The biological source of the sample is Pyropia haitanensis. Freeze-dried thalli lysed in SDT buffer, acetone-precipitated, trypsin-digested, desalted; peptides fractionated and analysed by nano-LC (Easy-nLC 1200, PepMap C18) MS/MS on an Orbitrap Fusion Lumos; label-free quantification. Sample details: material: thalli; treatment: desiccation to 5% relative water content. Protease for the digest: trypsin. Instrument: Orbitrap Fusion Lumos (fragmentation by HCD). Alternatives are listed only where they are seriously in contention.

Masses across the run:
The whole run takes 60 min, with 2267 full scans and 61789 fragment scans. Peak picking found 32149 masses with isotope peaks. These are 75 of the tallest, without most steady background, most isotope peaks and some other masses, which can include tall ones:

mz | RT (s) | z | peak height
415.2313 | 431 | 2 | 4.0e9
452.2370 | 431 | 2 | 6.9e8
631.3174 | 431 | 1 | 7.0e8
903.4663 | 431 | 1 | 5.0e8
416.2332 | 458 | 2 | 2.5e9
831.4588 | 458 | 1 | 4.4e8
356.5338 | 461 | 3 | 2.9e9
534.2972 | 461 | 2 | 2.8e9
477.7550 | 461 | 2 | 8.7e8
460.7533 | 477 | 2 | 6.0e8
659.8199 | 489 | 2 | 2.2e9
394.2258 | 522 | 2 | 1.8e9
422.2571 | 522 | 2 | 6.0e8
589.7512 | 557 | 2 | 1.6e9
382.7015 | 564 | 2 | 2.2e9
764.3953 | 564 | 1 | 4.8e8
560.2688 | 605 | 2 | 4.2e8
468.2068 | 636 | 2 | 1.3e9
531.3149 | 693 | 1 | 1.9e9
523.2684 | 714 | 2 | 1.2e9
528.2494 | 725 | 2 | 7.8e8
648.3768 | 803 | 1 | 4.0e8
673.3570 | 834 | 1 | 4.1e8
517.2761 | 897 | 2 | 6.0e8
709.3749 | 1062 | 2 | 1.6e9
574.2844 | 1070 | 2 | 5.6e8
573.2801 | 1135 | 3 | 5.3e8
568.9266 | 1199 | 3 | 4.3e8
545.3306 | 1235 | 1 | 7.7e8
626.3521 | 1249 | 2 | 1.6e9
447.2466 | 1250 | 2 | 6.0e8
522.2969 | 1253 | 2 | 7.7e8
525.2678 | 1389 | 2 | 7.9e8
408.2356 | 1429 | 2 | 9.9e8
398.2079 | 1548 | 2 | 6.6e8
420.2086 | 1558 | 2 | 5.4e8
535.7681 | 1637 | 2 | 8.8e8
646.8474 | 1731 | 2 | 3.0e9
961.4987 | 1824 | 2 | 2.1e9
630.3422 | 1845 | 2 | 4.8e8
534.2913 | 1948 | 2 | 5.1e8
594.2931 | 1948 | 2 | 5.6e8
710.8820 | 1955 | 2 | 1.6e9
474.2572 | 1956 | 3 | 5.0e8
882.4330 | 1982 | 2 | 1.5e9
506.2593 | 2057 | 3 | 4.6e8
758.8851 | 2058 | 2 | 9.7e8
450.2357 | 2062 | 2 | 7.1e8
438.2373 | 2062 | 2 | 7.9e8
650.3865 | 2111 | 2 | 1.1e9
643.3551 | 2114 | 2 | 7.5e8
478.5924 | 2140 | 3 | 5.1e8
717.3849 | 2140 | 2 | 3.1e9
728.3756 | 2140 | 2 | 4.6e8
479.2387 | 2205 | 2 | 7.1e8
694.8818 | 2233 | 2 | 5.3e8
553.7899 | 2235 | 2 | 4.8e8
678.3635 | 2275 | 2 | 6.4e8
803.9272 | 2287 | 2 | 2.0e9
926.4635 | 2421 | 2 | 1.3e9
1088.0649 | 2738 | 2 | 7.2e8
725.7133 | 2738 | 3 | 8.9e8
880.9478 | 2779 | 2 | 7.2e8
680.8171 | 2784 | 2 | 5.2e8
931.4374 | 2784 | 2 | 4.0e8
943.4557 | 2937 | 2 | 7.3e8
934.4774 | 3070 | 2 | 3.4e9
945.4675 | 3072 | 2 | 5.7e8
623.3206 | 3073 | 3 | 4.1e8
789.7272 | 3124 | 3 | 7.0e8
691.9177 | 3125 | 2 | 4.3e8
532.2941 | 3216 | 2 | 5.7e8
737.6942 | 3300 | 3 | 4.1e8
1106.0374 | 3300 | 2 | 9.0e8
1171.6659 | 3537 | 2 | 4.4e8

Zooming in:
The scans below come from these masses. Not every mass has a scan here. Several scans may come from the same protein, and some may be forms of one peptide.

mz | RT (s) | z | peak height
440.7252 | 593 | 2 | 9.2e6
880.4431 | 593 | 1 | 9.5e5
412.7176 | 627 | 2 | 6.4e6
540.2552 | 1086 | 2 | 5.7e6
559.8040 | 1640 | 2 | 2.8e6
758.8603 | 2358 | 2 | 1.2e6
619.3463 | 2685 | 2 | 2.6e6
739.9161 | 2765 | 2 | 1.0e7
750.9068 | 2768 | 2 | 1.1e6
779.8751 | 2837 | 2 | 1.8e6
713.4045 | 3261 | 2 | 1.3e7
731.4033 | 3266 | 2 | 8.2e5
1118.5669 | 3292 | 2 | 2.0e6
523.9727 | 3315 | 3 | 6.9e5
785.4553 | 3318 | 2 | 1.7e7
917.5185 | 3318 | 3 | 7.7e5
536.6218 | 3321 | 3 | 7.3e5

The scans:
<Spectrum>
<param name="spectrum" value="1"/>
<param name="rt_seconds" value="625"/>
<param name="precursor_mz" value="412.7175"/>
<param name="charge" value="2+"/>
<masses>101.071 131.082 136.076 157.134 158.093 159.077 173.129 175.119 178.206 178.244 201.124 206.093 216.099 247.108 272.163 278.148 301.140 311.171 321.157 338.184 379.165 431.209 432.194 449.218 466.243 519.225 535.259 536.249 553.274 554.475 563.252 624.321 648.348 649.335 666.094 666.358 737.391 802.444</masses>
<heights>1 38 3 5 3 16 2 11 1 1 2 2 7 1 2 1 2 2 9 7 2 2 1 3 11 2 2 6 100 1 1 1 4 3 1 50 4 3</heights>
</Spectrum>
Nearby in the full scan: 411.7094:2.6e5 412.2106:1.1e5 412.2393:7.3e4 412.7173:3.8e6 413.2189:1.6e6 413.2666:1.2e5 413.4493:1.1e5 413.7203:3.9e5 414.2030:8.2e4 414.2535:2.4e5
Labelled peaks:
* 175.119 = y1 +R
* 338.184 = y2 +Y
* 466.243 = y3 +Q
* 553.274 = y4 +S
* 666.358 = y5 +I
* 737.391 = y6 +A
* 159.077 = b2 +SA
* 272.163 = b3 +I
* 158.093 = y1-NH3
* 321.157 = y2-NH3
* 449.218 = y3-NH3
* 535.259 = y4-H2O
* 536.249 = y4-NH3
* 648.348 = y5-H2O
* 649.335 = y5-NH3
* 131.082 = a2
* 173.129 = internal IS-CO
* 201.124 = internal IS
* 216.099 = internal SQ
* 379.165 = internal SQY
* 101.071 = imm Q
* 136.076 = imm Y
Likeliest peptide: SAISQYR
ID confidence: 99%
Protein: Uncharacterized protein (I4F81_010315, A0ACC3CDF9, Pyropia yezoensis)

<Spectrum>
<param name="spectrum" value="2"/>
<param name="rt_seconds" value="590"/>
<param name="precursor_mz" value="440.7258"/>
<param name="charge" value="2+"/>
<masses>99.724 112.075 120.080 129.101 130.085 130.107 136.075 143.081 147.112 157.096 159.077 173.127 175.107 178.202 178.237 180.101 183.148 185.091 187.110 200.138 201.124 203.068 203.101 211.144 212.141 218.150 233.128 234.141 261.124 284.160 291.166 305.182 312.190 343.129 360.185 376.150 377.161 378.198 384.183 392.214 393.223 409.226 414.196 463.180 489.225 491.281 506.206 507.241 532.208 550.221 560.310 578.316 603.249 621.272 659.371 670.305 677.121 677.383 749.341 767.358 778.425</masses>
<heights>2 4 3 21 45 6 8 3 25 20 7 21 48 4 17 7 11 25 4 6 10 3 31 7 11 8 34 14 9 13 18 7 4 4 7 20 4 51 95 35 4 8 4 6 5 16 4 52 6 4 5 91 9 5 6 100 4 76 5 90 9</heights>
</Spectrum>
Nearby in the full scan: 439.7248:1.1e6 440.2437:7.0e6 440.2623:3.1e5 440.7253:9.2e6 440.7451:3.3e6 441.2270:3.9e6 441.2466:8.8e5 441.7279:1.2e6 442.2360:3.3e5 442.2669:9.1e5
Labelled peaks:
* 147.112 = y1 +K
* 218.150 = y2 +A
* 305.182 = y3 +S
* 392.214 = y4 +S
* 507.241 = y5 +D
* 670.305 = y6 +Y
* 767.358 = y7 +P
* 384.183 = y7²⁺
* 211.144 = b2 +IP
* 129.101 = y1-H2O
* 130.085 = y1-NH3
* 200.138 = y2-H2O
* 201.124 = y2-NH3
* 749.341 = y7-H2O
* 183.148 = a2
* 159.077 = internal SA
* 203.068 = internal DS
* 233.128 = internal PY-CO
* 261.124 = internal PY
* 376.150 = internal PYD
* 463.180 = internal PYDS
* 136.075 = imm Y
* 130.107 = y1-H2O iso1
Likeliest peptide: IPYDSSAK
ID confidence: 99%
Protein: Cytochrome f (petA, M9PQX6, Pyropia haitanensis)
Looks chimeric with: TTVSISGSK (2+, m/z 440.24): b2 203.101, y3 291.166, y4 378.198, y5 491.281, y6 578.316, y7 677.383

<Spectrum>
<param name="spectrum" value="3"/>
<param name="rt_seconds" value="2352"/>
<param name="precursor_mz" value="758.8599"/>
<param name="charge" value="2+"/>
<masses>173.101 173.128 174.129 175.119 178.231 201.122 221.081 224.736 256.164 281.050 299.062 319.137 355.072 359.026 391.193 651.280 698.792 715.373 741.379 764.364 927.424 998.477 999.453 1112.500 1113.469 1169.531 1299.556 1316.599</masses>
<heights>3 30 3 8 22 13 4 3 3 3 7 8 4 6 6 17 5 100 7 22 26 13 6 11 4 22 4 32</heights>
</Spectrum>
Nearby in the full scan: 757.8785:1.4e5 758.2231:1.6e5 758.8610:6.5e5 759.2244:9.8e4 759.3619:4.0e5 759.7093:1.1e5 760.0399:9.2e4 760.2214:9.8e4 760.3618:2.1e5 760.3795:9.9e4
Labelled peaks:
* 175.119 = y1 +R
* 391.193 = y3 +SE
* 651.280 = y5 +ME
* 764.364 = y6 +I
* 927.424 = y7 +Y
* 998.477 = y8 +A
* 1112.500 = y9 +N
* 1169.531 = y10 +G
* 1316.599 = y11 +F
* 201.122 = b2 +TV
* 1299.556 = y11-NH3
* 173.128 = a2
* 174.129 = a2 iso1
Likeliest peptide: TVFGNAYIMESER
ID confidence: 99%
Protein: Uncharacterized protein (I4F81_010315, A0ACC3CDF9, Pyropia yezoensis)

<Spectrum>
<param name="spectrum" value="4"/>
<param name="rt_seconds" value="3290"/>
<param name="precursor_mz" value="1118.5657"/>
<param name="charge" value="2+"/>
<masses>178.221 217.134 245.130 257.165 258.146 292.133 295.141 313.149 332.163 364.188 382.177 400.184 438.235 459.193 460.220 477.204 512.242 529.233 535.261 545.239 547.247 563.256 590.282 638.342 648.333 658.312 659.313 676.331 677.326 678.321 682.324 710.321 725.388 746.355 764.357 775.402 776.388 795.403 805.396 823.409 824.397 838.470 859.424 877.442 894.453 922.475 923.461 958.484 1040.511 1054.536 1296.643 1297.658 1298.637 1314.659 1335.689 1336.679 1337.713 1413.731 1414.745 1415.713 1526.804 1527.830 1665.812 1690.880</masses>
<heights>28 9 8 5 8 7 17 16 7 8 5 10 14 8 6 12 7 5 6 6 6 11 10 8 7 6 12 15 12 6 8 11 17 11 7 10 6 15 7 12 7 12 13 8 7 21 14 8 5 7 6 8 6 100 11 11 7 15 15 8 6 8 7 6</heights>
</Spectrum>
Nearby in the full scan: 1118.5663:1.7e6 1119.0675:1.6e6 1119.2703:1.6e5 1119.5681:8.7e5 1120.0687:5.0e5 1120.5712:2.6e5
Labelled peaks:
* 438.235 = y3 +YQK
* 638.342 = y5 +SI
* 725.388 = y6 +S
* 838.470 = y7 +L
* 1054.536 = y9 +SE
* 1314.659 = y11 +PY
* 1413.731 = y12 +V
* 1526.804 = y13 +L
* 245.130 = b2 +FP
* 332.163 = b3 +S
* 460.220 = b4 +Q
* 547.247 = b5 +S
* 710.321 = b6 +Y
* 823.409 = b7 +L
* 922.475 = b8 +V
* 258.146 = y2-NH3
* 1296.643 = y11-H2O
* 529.233 = b5-H2O
* 805.396 = b7-H2O
* 217.134 = a2
* 682.324 = a6
* 795.403 = a7
* 295.141 = internal PSQ-H2O
* 313.149 = internal PSQ
* 364.188 = internal SYL
* 400.184 = internal PSQS
* 590.282 = internal PYSEL
* 676.331 = internal PSQSYL
* 1414.745 = y12 iso1
Likeliest peptide: FPSQSYLVPYSELSSIYQK
ID confidence: 99%
Protein: Uncharacterized protein (I4F81_010315, A0ACC3CDF9, Pyropia yezoensis)

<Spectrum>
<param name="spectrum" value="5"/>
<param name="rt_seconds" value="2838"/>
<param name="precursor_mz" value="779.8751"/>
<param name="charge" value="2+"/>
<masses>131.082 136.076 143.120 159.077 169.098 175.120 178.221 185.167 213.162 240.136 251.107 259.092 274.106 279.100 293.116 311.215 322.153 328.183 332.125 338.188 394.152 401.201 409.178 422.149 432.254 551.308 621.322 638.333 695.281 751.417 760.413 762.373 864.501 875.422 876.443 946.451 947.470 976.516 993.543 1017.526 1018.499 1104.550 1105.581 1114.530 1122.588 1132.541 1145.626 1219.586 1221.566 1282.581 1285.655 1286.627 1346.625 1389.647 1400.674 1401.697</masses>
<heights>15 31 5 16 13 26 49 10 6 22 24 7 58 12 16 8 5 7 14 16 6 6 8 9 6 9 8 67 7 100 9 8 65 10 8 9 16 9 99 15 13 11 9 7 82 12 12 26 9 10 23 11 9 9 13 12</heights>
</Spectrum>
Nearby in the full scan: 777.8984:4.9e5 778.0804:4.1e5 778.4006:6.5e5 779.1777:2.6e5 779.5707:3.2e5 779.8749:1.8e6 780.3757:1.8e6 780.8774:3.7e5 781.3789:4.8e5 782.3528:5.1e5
Labelled peaks:
* 175.120 = y1 +R
* 338.188 = y2 +Y
* 638.333 = y5 +SNV
* 751.417 = y6 +I
* 864.501 = y7 +I
* 993.543 = y8 +E
* 1122.588 = y9 +E
* 1285.655 = y10 +Y
* 1400.674 = y11 +D
* 159.077 = b2 +SA
* 274.106 = b3 +D
* 1221.566 = b11
* 976.516 = y8-NH3
* 131.082 = a2
* 251.107 = internal DY-CO
* 259.092 = internal EE
* 279.100 = internal DY
* 293.116 = internal YE
* 136.076 = imm Y
Likeliest peptide: SADYEEIISNVYR
ID confidence: 99%
Protein: Uncharacterized protein (I4F81_010315, A0ACC3CDF9, Pyropia yezoensis)

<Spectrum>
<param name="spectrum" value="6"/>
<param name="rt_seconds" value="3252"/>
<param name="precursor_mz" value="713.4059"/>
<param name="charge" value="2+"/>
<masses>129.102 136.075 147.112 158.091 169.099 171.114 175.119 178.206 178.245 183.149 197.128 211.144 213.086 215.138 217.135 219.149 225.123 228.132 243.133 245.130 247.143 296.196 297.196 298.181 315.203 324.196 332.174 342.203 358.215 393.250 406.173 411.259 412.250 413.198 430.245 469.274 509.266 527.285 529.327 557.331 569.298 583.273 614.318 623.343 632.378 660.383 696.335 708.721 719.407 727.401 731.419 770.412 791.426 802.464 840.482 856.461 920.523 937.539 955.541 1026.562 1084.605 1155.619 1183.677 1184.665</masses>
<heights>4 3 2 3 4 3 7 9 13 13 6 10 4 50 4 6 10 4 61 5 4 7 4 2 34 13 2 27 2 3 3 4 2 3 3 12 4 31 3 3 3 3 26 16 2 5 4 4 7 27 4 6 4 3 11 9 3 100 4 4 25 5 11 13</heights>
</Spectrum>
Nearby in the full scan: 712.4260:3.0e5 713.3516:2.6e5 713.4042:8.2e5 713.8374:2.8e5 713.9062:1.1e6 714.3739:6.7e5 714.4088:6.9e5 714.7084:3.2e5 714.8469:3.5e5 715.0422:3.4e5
Labelled peaks:
* 147.112 = y1 +K
* 315.203 = y3 +PA
* 527.285 = y5 +PD
* 614.318 = y6 +S
* 727.401 = y7 +L
* 840.482 = y8 +I
* 937.539 = y9 +P
* 469.274 = y9²⁺
* 1084.605 = y10 +F
* 1183.677 = y11 +V
* 243.133 = b2 +EI
* 342.203 = b3 +V
* 129.102 = y1-H2O
* 297.196 = y3-H2O
* 298.181 = y3-NH3
* 413.198 = y4-NH3
* 509.266 = y5-H2O
* 920.523 = y9-NH3
* 225.123 = b2-H2O
* 324.196 = b3-H2O
* 215.138 = a2
* 169.099 = internal PA
* 183.149 = internal PI-CO
* 211.144 = internal PI
* 213.086 = internal PD
* 217.135 = internal FP-CO
* 219.149 = internal VF-CO
* 245.130 = internal FP
* 247.143 = internal VF
* 358.215 = internal FPI
* 411.259 = internal PILS
* 623.343 = internal PILSPD
Likeliest peptide: EIVFPILSPDPAK
ID confidence: 99%
Protein: Cytochrome f (petA, M9PQX6, Pyropia haitanensis)

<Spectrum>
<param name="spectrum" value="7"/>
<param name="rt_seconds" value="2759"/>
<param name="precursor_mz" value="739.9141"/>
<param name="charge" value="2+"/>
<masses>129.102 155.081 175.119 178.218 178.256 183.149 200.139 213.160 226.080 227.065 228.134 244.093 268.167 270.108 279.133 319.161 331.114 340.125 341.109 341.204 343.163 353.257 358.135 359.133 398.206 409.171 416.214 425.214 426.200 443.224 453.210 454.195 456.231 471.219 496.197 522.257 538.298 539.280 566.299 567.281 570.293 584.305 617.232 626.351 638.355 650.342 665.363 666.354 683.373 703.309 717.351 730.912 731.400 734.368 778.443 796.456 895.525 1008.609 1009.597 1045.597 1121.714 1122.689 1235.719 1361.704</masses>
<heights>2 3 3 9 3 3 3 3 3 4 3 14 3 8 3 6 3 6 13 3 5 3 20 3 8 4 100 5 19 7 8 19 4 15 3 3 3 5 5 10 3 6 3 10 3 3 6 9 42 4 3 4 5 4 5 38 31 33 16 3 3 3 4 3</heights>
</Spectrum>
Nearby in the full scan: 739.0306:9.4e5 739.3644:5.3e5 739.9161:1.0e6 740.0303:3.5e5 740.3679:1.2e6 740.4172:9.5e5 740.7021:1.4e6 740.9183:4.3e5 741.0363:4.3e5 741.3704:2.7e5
Labelled peaks:
* 319.161 = y3 +GDK
* 416.214 = y4 +P
* 626.351 = y6 +PI
* 895.525 = y9 +VIG
* 1008.609 = y10 +L
* 244.093 = b2 +QD
* 358.135 = b3 +N
* 471.219 = b4 +I
* 584.305 = b5 +L
* 683.373 = b6 +V
* 796.456 = b7 +I
* 129.102 = y1-H2O
* 398.206 = y4-H2O
* 226.080 = b2-H2O
* 227.065 = b2-NH3
* 340.125 = b3-H2O
* 341.109 = b3-NH3
* 453.210 = b4-H2O
* 454.195 = b4-NH3
* 566.299 = b5-H2O
* 567.281 = b5-NH3
* 665.363 = b6-H2O
* 778.443 = b7-H2O
* 1045.597 = b10-H2O
* 443.224 = a4
* 730.912 = parent-H2O²⁺
* 731.400 = parent-NH3²⁺
* 155.081 = internal GP
* 200.139 = internal NI-CO
* 213.160 = internal LV
* 228.134 = internal NI
* 268.167 = internal IGP
* 270.108 = internal PGD
* 343.163 = internal DNI
Likeliest peptide: QDNILVIGPIPGDK
ID confidence: 99%
Protein: Cytochrome f (petA, M9PQX6, Pyropia haitanensis)

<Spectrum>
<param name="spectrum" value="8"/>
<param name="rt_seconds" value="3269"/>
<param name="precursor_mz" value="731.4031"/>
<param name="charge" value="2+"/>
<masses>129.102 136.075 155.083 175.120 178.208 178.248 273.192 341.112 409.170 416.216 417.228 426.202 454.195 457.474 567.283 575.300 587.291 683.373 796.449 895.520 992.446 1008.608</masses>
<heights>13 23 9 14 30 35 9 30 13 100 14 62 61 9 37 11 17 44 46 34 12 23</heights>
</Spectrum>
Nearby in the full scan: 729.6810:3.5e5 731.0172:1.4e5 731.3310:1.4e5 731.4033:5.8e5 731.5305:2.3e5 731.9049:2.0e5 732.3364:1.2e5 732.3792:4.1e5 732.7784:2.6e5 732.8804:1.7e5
Against scan 7, the neutral mass is about 17.02 Da lighter. Shared peaks include that scan's y4, y9 and y10. Moved by the same mass: scan 7's b3 to 341.112, b4 to 454.195, b5 to 567.283.
Labelled peaks:
* 416.216 = y4
* 683.373 = y7 +GPI
* 796.449 = y8 +I
* 895.520 = y9 +V
* 1008.608 = y10 +L
* 341.112 = b3 +(pyro)-QDN
* 454.195 = b4 +I
* 567.283 = b5 +L
* 129.102 = y1-H2O
* 426.202 = a4
* 155.083 = internal GP
Likeliest peptide: (pyro)-QDNILVIGPIPGDK
ID confidence: 90%
Protein: Cytochrome f (petA, M9PQX6, Pyropia haitanensis)

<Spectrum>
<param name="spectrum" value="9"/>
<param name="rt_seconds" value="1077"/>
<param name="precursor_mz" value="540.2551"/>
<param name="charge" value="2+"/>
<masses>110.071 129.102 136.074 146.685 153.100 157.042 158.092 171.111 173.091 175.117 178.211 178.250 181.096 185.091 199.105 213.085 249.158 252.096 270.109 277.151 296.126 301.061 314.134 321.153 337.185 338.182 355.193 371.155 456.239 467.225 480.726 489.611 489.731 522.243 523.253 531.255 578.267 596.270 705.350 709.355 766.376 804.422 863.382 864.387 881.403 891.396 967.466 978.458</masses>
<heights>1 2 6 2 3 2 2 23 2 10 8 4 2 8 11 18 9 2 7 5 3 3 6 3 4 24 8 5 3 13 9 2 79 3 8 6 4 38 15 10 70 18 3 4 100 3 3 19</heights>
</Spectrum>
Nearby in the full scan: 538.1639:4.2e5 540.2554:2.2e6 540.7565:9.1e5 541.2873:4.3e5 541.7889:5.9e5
Labelled peaks:
* 175.117 = y1 +R
* 338.182 = y2 +Y
* 467.225 = y3 +E
* 596.270 = y4 +E
* 709.355 = y5 +L
* 766.376 = y6 +G
* 881.403 = y7 +D
* 978.458 = y8 +P
* 489.731 = y8²⁺
* 199.105 = b2 +TP
* 314.134 = b3 +D
* 371.155 = b4 +G
* 158.092 = y1-NH3
* 321.153 = y2-NH3
* 578.267 = y4-H2O
* 863.382 = y7-H2O
* 864.387 = y7-NH3
* 480.726 = y8-H2O²⁺
* 181.096 = b2-H2O
* 296.126 = b3-H2O
* 171.111 = a2
* 531.255 = parent-H2O²⁺
* 270.109 = internal PDG
* 136.074 = imm Y
Likeliest peptide: TPDGLEEYR
ID confidence: 99%
Protein: Uncharacterized protein (I4F81_010315, A0ACC3CDF9, Pyropia yezoensis)

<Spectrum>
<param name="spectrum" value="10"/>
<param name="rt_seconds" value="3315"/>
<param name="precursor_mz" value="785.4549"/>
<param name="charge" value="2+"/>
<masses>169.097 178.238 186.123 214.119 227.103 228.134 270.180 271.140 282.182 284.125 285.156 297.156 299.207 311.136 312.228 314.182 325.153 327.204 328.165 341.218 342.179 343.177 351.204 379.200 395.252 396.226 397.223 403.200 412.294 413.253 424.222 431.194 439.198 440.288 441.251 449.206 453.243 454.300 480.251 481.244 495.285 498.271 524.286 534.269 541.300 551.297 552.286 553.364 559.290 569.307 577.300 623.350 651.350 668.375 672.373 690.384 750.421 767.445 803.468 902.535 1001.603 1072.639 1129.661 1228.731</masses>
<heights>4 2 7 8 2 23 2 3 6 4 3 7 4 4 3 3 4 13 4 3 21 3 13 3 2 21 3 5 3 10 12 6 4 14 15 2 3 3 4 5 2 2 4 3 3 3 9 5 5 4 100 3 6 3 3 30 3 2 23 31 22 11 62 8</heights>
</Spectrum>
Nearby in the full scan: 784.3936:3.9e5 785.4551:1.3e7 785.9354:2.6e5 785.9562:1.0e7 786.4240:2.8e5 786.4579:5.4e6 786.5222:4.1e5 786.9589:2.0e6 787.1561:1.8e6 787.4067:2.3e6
Labelled peaks:
* 351.204 = y3 +GFK
* 480.251 = y4 +E
* 577.300 = y5 +P
* 690.384 = y6 +L
* 803.468 = y7 +I
* 902.535 = y8 +V
* 1001.603 = y9 +V
* 1072.639 = y10 +A
* 1129.661 = y11 +G
* 1228.731 = y12 +V
* 228.134 = b3 +GGL
* 342.179 = b4 +N
* 441.251 = b5 +V
* 498.271 = b6 +G
* 569.307 = b7 +A
* 668.375 = b8 +V
* 767.445 = b9 +V
* 559.290 = y5-H2O
* 672.373 = y6-H2O
* 325.153 = b4-NH3
* 424.222 = b5-NH3
* 481.244 = b6-NH3
* 551.297 = b7-H2O
* 552.286 = b7-NH3
* 651.350 = b8-NH3
* 750.421 = b9-NH3
* 314.182 = a4
* 413.253 = a5
* 186.123 = internal NV-CO
* 214.119 = internal NV
* 227.103 = internal PE
* 270.180 = internal AVV
* 271.140 = internal NVG
* 284.125 = internal PEG
* 285.156 = internal GLN
* 312.228 = internal VVI
* 327.204 = internal LNV
* 431.194 = internal PEGF
Likeliest peptide: GGLNVGAVVILPEGFK
ID confidence: 99%
Protein: Cytochrome f (petA, M9PQX6, Pyropia haitanensis)

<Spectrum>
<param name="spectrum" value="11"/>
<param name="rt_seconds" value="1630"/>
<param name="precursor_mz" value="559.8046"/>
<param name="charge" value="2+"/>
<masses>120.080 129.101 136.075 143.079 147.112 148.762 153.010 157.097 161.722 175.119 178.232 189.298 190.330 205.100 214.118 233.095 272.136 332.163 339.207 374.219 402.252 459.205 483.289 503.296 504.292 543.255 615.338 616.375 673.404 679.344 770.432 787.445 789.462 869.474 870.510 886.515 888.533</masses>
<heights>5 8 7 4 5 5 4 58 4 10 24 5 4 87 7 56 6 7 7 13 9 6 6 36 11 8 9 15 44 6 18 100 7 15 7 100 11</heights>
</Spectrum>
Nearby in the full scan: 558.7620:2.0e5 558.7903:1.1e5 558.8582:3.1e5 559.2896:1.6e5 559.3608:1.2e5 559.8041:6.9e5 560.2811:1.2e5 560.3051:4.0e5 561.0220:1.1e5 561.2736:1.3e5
Labelled peaks:
* 175.119 = y1 +R
* 402.252 = y3 +LN
* 503.296 = y4 +T
* 616.375 = y5 +I
* 673.404 = y6 +G
* 787.445 = y7 +N
* 886.515 = y8 +V
* 233.095 = b2 +TM
* 332.163 = b3 +V
* 272.136 = y2-NH3
* 869.474 = y8-NH3
* 205.100 = a2
* 214.118 = internal VN
Likeliest peptide: TMVNGITLNR
ID confidence: 99%
Protein: Uncharacterized protein (I4F81_010315, A0ACC3CDF9, Pyropia yezoensis)

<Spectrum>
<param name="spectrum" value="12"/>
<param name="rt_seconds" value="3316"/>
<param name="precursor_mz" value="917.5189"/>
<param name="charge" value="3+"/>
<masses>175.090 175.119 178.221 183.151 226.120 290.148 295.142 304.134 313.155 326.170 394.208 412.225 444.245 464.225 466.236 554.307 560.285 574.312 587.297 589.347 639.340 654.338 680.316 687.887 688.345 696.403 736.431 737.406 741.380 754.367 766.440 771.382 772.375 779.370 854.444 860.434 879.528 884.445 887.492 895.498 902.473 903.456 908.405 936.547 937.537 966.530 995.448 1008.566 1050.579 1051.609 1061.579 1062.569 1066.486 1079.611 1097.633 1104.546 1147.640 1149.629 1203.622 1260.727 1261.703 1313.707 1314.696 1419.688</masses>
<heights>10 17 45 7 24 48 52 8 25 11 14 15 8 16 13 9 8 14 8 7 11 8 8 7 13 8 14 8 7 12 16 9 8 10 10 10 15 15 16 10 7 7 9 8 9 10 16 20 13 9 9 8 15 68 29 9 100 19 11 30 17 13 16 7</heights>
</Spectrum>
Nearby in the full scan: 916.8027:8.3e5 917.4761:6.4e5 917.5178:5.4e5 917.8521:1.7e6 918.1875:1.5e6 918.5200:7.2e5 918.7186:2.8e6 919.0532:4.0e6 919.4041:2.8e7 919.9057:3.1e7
Labelled peaks:
* 589.347 = y5
* 736.431 = y6 +F
* 936.547 = y8 +TV
* 1050.579 = y9 +N
* 1147.640 = y10 +P
* 574.312 = y10²⁺
* 1260.727 = y11 +L
* 766.440 = b7
* 879.528 = b8 +I
* 1008.566 = b9 +E
* 1079.611 = b10 +A
* 1061.579 = b10-H2O
* 1062.569 = b10-NH3
* 737.406 = b14-NH3²⁺
* 1051.609 = a10
* 326.170 = internal PVE
Likeliest peptide: LAQKPVEIEAPQSVLPNTVFETIVK
ID confidence: 90%
Protein: Cytochrome f (petA, M9PQX6, Pyropia haitanensis)

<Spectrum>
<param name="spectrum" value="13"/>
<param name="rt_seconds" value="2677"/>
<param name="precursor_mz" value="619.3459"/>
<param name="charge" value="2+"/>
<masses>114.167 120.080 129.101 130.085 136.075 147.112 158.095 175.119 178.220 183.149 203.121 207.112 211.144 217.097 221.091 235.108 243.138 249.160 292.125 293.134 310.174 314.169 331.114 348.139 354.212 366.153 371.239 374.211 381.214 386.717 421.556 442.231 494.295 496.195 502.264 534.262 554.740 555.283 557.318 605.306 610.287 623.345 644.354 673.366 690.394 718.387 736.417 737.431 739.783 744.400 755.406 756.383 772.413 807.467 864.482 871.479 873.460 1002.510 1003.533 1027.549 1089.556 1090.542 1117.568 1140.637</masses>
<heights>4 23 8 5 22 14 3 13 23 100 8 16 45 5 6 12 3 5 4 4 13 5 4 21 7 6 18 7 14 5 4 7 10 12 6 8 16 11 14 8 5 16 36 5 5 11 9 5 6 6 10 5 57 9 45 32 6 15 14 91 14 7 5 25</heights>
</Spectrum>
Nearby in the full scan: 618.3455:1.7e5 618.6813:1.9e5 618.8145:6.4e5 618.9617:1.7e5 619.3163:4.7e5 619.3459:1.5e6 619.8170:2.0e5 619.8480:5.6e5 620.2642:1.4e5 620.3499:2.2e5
Labelled peaks:
* 147.112 = y1 +K
* 310.174 = y2 +Y
* 381.214 = y3 +A
* 494.295 = y4 +L
* 623.345 = y5 +E
* 736.417 = y6 +I
* 807.467 = y7 +A
* 864.482 = y8 +G
* 1027.549 = y9 +Y
* 1140.637 = y10 +L
* 211.144 = b2 +PL
* 374.211 = b3 +Y
* 502.264 = b5 +GA
* 744.400 = b7 +IE
* 129.101 = y1-H2O
* 130.085 = y1-NH3
* 183.149 = a2
* 207.112 = internal AY-CO
* 221.091 = internal YG
* 235.108 = internal AY
* 314.169 = internal AIE
* 136.075 = imm Y
Likeliest peptide: PLYGAIELAYK
ID confidence: 99%
Protein: Uncharacterized protein (I4F81_010315, A0ACC3CDF9, Pyropia yezoensis)

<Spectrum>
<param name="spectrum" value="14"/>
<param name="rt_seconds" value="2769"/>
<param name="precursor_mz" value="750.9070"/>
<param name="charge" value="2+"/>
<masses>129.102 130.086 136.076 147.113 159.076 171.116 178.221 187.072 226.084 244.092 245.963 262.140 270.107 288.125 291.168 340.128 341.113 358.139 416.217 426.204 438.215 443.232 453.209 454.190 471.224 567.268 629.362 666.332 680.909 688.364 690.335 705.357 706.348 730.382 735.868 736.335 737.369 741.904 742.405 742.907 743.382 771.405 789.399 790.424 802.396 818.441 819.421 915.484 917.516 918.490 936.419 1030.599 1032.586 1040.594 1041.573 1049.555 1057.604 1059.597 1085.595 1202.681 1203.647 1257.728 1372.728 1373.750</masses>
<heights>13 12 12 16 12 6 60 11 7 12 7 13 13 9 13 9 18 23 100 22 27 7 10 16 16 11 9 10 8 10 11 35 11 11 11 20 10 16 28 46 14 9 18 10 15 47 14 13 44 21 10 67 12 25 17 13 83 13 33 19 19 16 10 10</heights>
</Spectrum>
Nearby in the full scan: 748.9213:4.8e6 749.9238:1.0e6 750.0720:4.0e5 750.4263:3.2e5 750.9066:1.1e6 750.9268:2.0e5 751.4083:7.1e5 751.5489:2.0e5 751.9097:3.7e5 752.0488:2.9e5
Labelled peaks: none made
Likeliest peptide: unidentified

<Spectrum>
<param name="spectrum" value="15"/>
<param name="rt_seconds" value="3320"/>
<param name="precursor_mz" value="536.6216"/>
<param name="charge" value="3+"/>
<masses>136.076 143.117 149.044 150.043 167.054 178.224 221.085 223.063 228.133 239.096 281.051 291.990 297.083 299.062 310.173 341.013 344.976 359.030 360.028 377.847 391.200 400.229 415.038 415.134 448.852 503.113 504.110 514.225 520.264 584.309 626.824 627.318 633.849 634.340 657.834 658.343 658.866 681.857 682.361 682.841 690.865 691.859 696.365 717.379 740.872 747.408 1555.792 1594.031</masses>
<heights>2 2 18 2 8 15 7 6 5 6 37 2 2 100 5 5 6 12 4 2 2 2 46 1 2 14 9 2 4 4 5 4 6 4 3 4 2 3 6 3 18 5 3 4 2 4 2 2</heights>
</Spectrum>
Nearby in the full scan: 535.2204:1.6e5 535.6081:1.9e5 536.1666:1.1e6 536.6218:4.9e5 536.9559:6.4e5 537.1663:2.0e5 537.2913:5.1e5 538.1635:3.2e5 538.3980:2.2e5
Labelled peaks: none made
Likeliest peptide: no confident match

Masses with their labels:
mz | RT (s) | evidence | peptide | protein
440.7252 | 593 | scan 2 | IPYDSSAK | petA
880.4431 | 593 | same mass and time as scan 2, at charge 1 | IPYDSSAK | petA
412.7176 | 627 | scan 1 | SAISQYR | Uncharacterized protein (A0ACC3CDF9)
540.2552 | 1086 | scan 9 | TPDGLEEYR | Uncharacterized protein (A0ACC3CDF9)
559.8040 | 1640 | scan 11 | TMVNGITLNR | Uncharacterized protein (A0ACC3CDF9)
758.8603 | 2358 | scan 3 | TVFGNAYIMESER | Uncharacterized protein (A0ACC3CDF9)
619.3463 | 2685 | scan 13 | PLYGAIELAYK | Uncharacterized protein (A0ACC3CDF9)
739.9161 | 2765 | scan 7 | QDNILVIGPIPGDK | petA
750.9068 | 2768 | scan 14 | no label | -
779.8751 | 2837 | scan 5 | SADYEEIISNVYR | Uncharacterized protein (A0ACC3CDF9)
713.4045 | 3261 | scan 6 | EIVFPILSPDPAK | petA
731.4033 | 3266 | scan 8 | (pyro)-QDNILVIGPIPGDK | petA
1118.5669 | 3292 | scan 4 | FPSQSYLVPYSELSSIYQK | Uncharacterized protein (A0ACC3CDF9)
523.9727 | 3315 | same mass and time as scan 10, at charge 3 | GGLNVGAVVILPEGFK | petA
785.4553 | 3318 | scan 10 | GGLNVGAVVILPEGFK | petA
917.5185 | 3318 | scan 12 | LAQKPVEIEAPQSVLPNTVFETIVK | petA
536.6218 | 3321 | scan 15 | no label | -

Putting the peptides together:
- Scans 1, 3, 4, 5, 9, 11 and 13: 7 peptides of Uncharacterized protein (I4F81_010315, A0ACC3CDF9, Pyropia yezoensis). These scans cover residues 76-101, 140-150, 156-164, 234-243 and 330-355 of its 371 residues.
- Scans 2, 6, 7, 8, 10 and 12: 5 peptides of Cytochrome f (petA, M9PQX6, Pyropia haitanensis). These scans cover residues 62-94, 103-118, 145-158 and 161-173 of its 320 residues.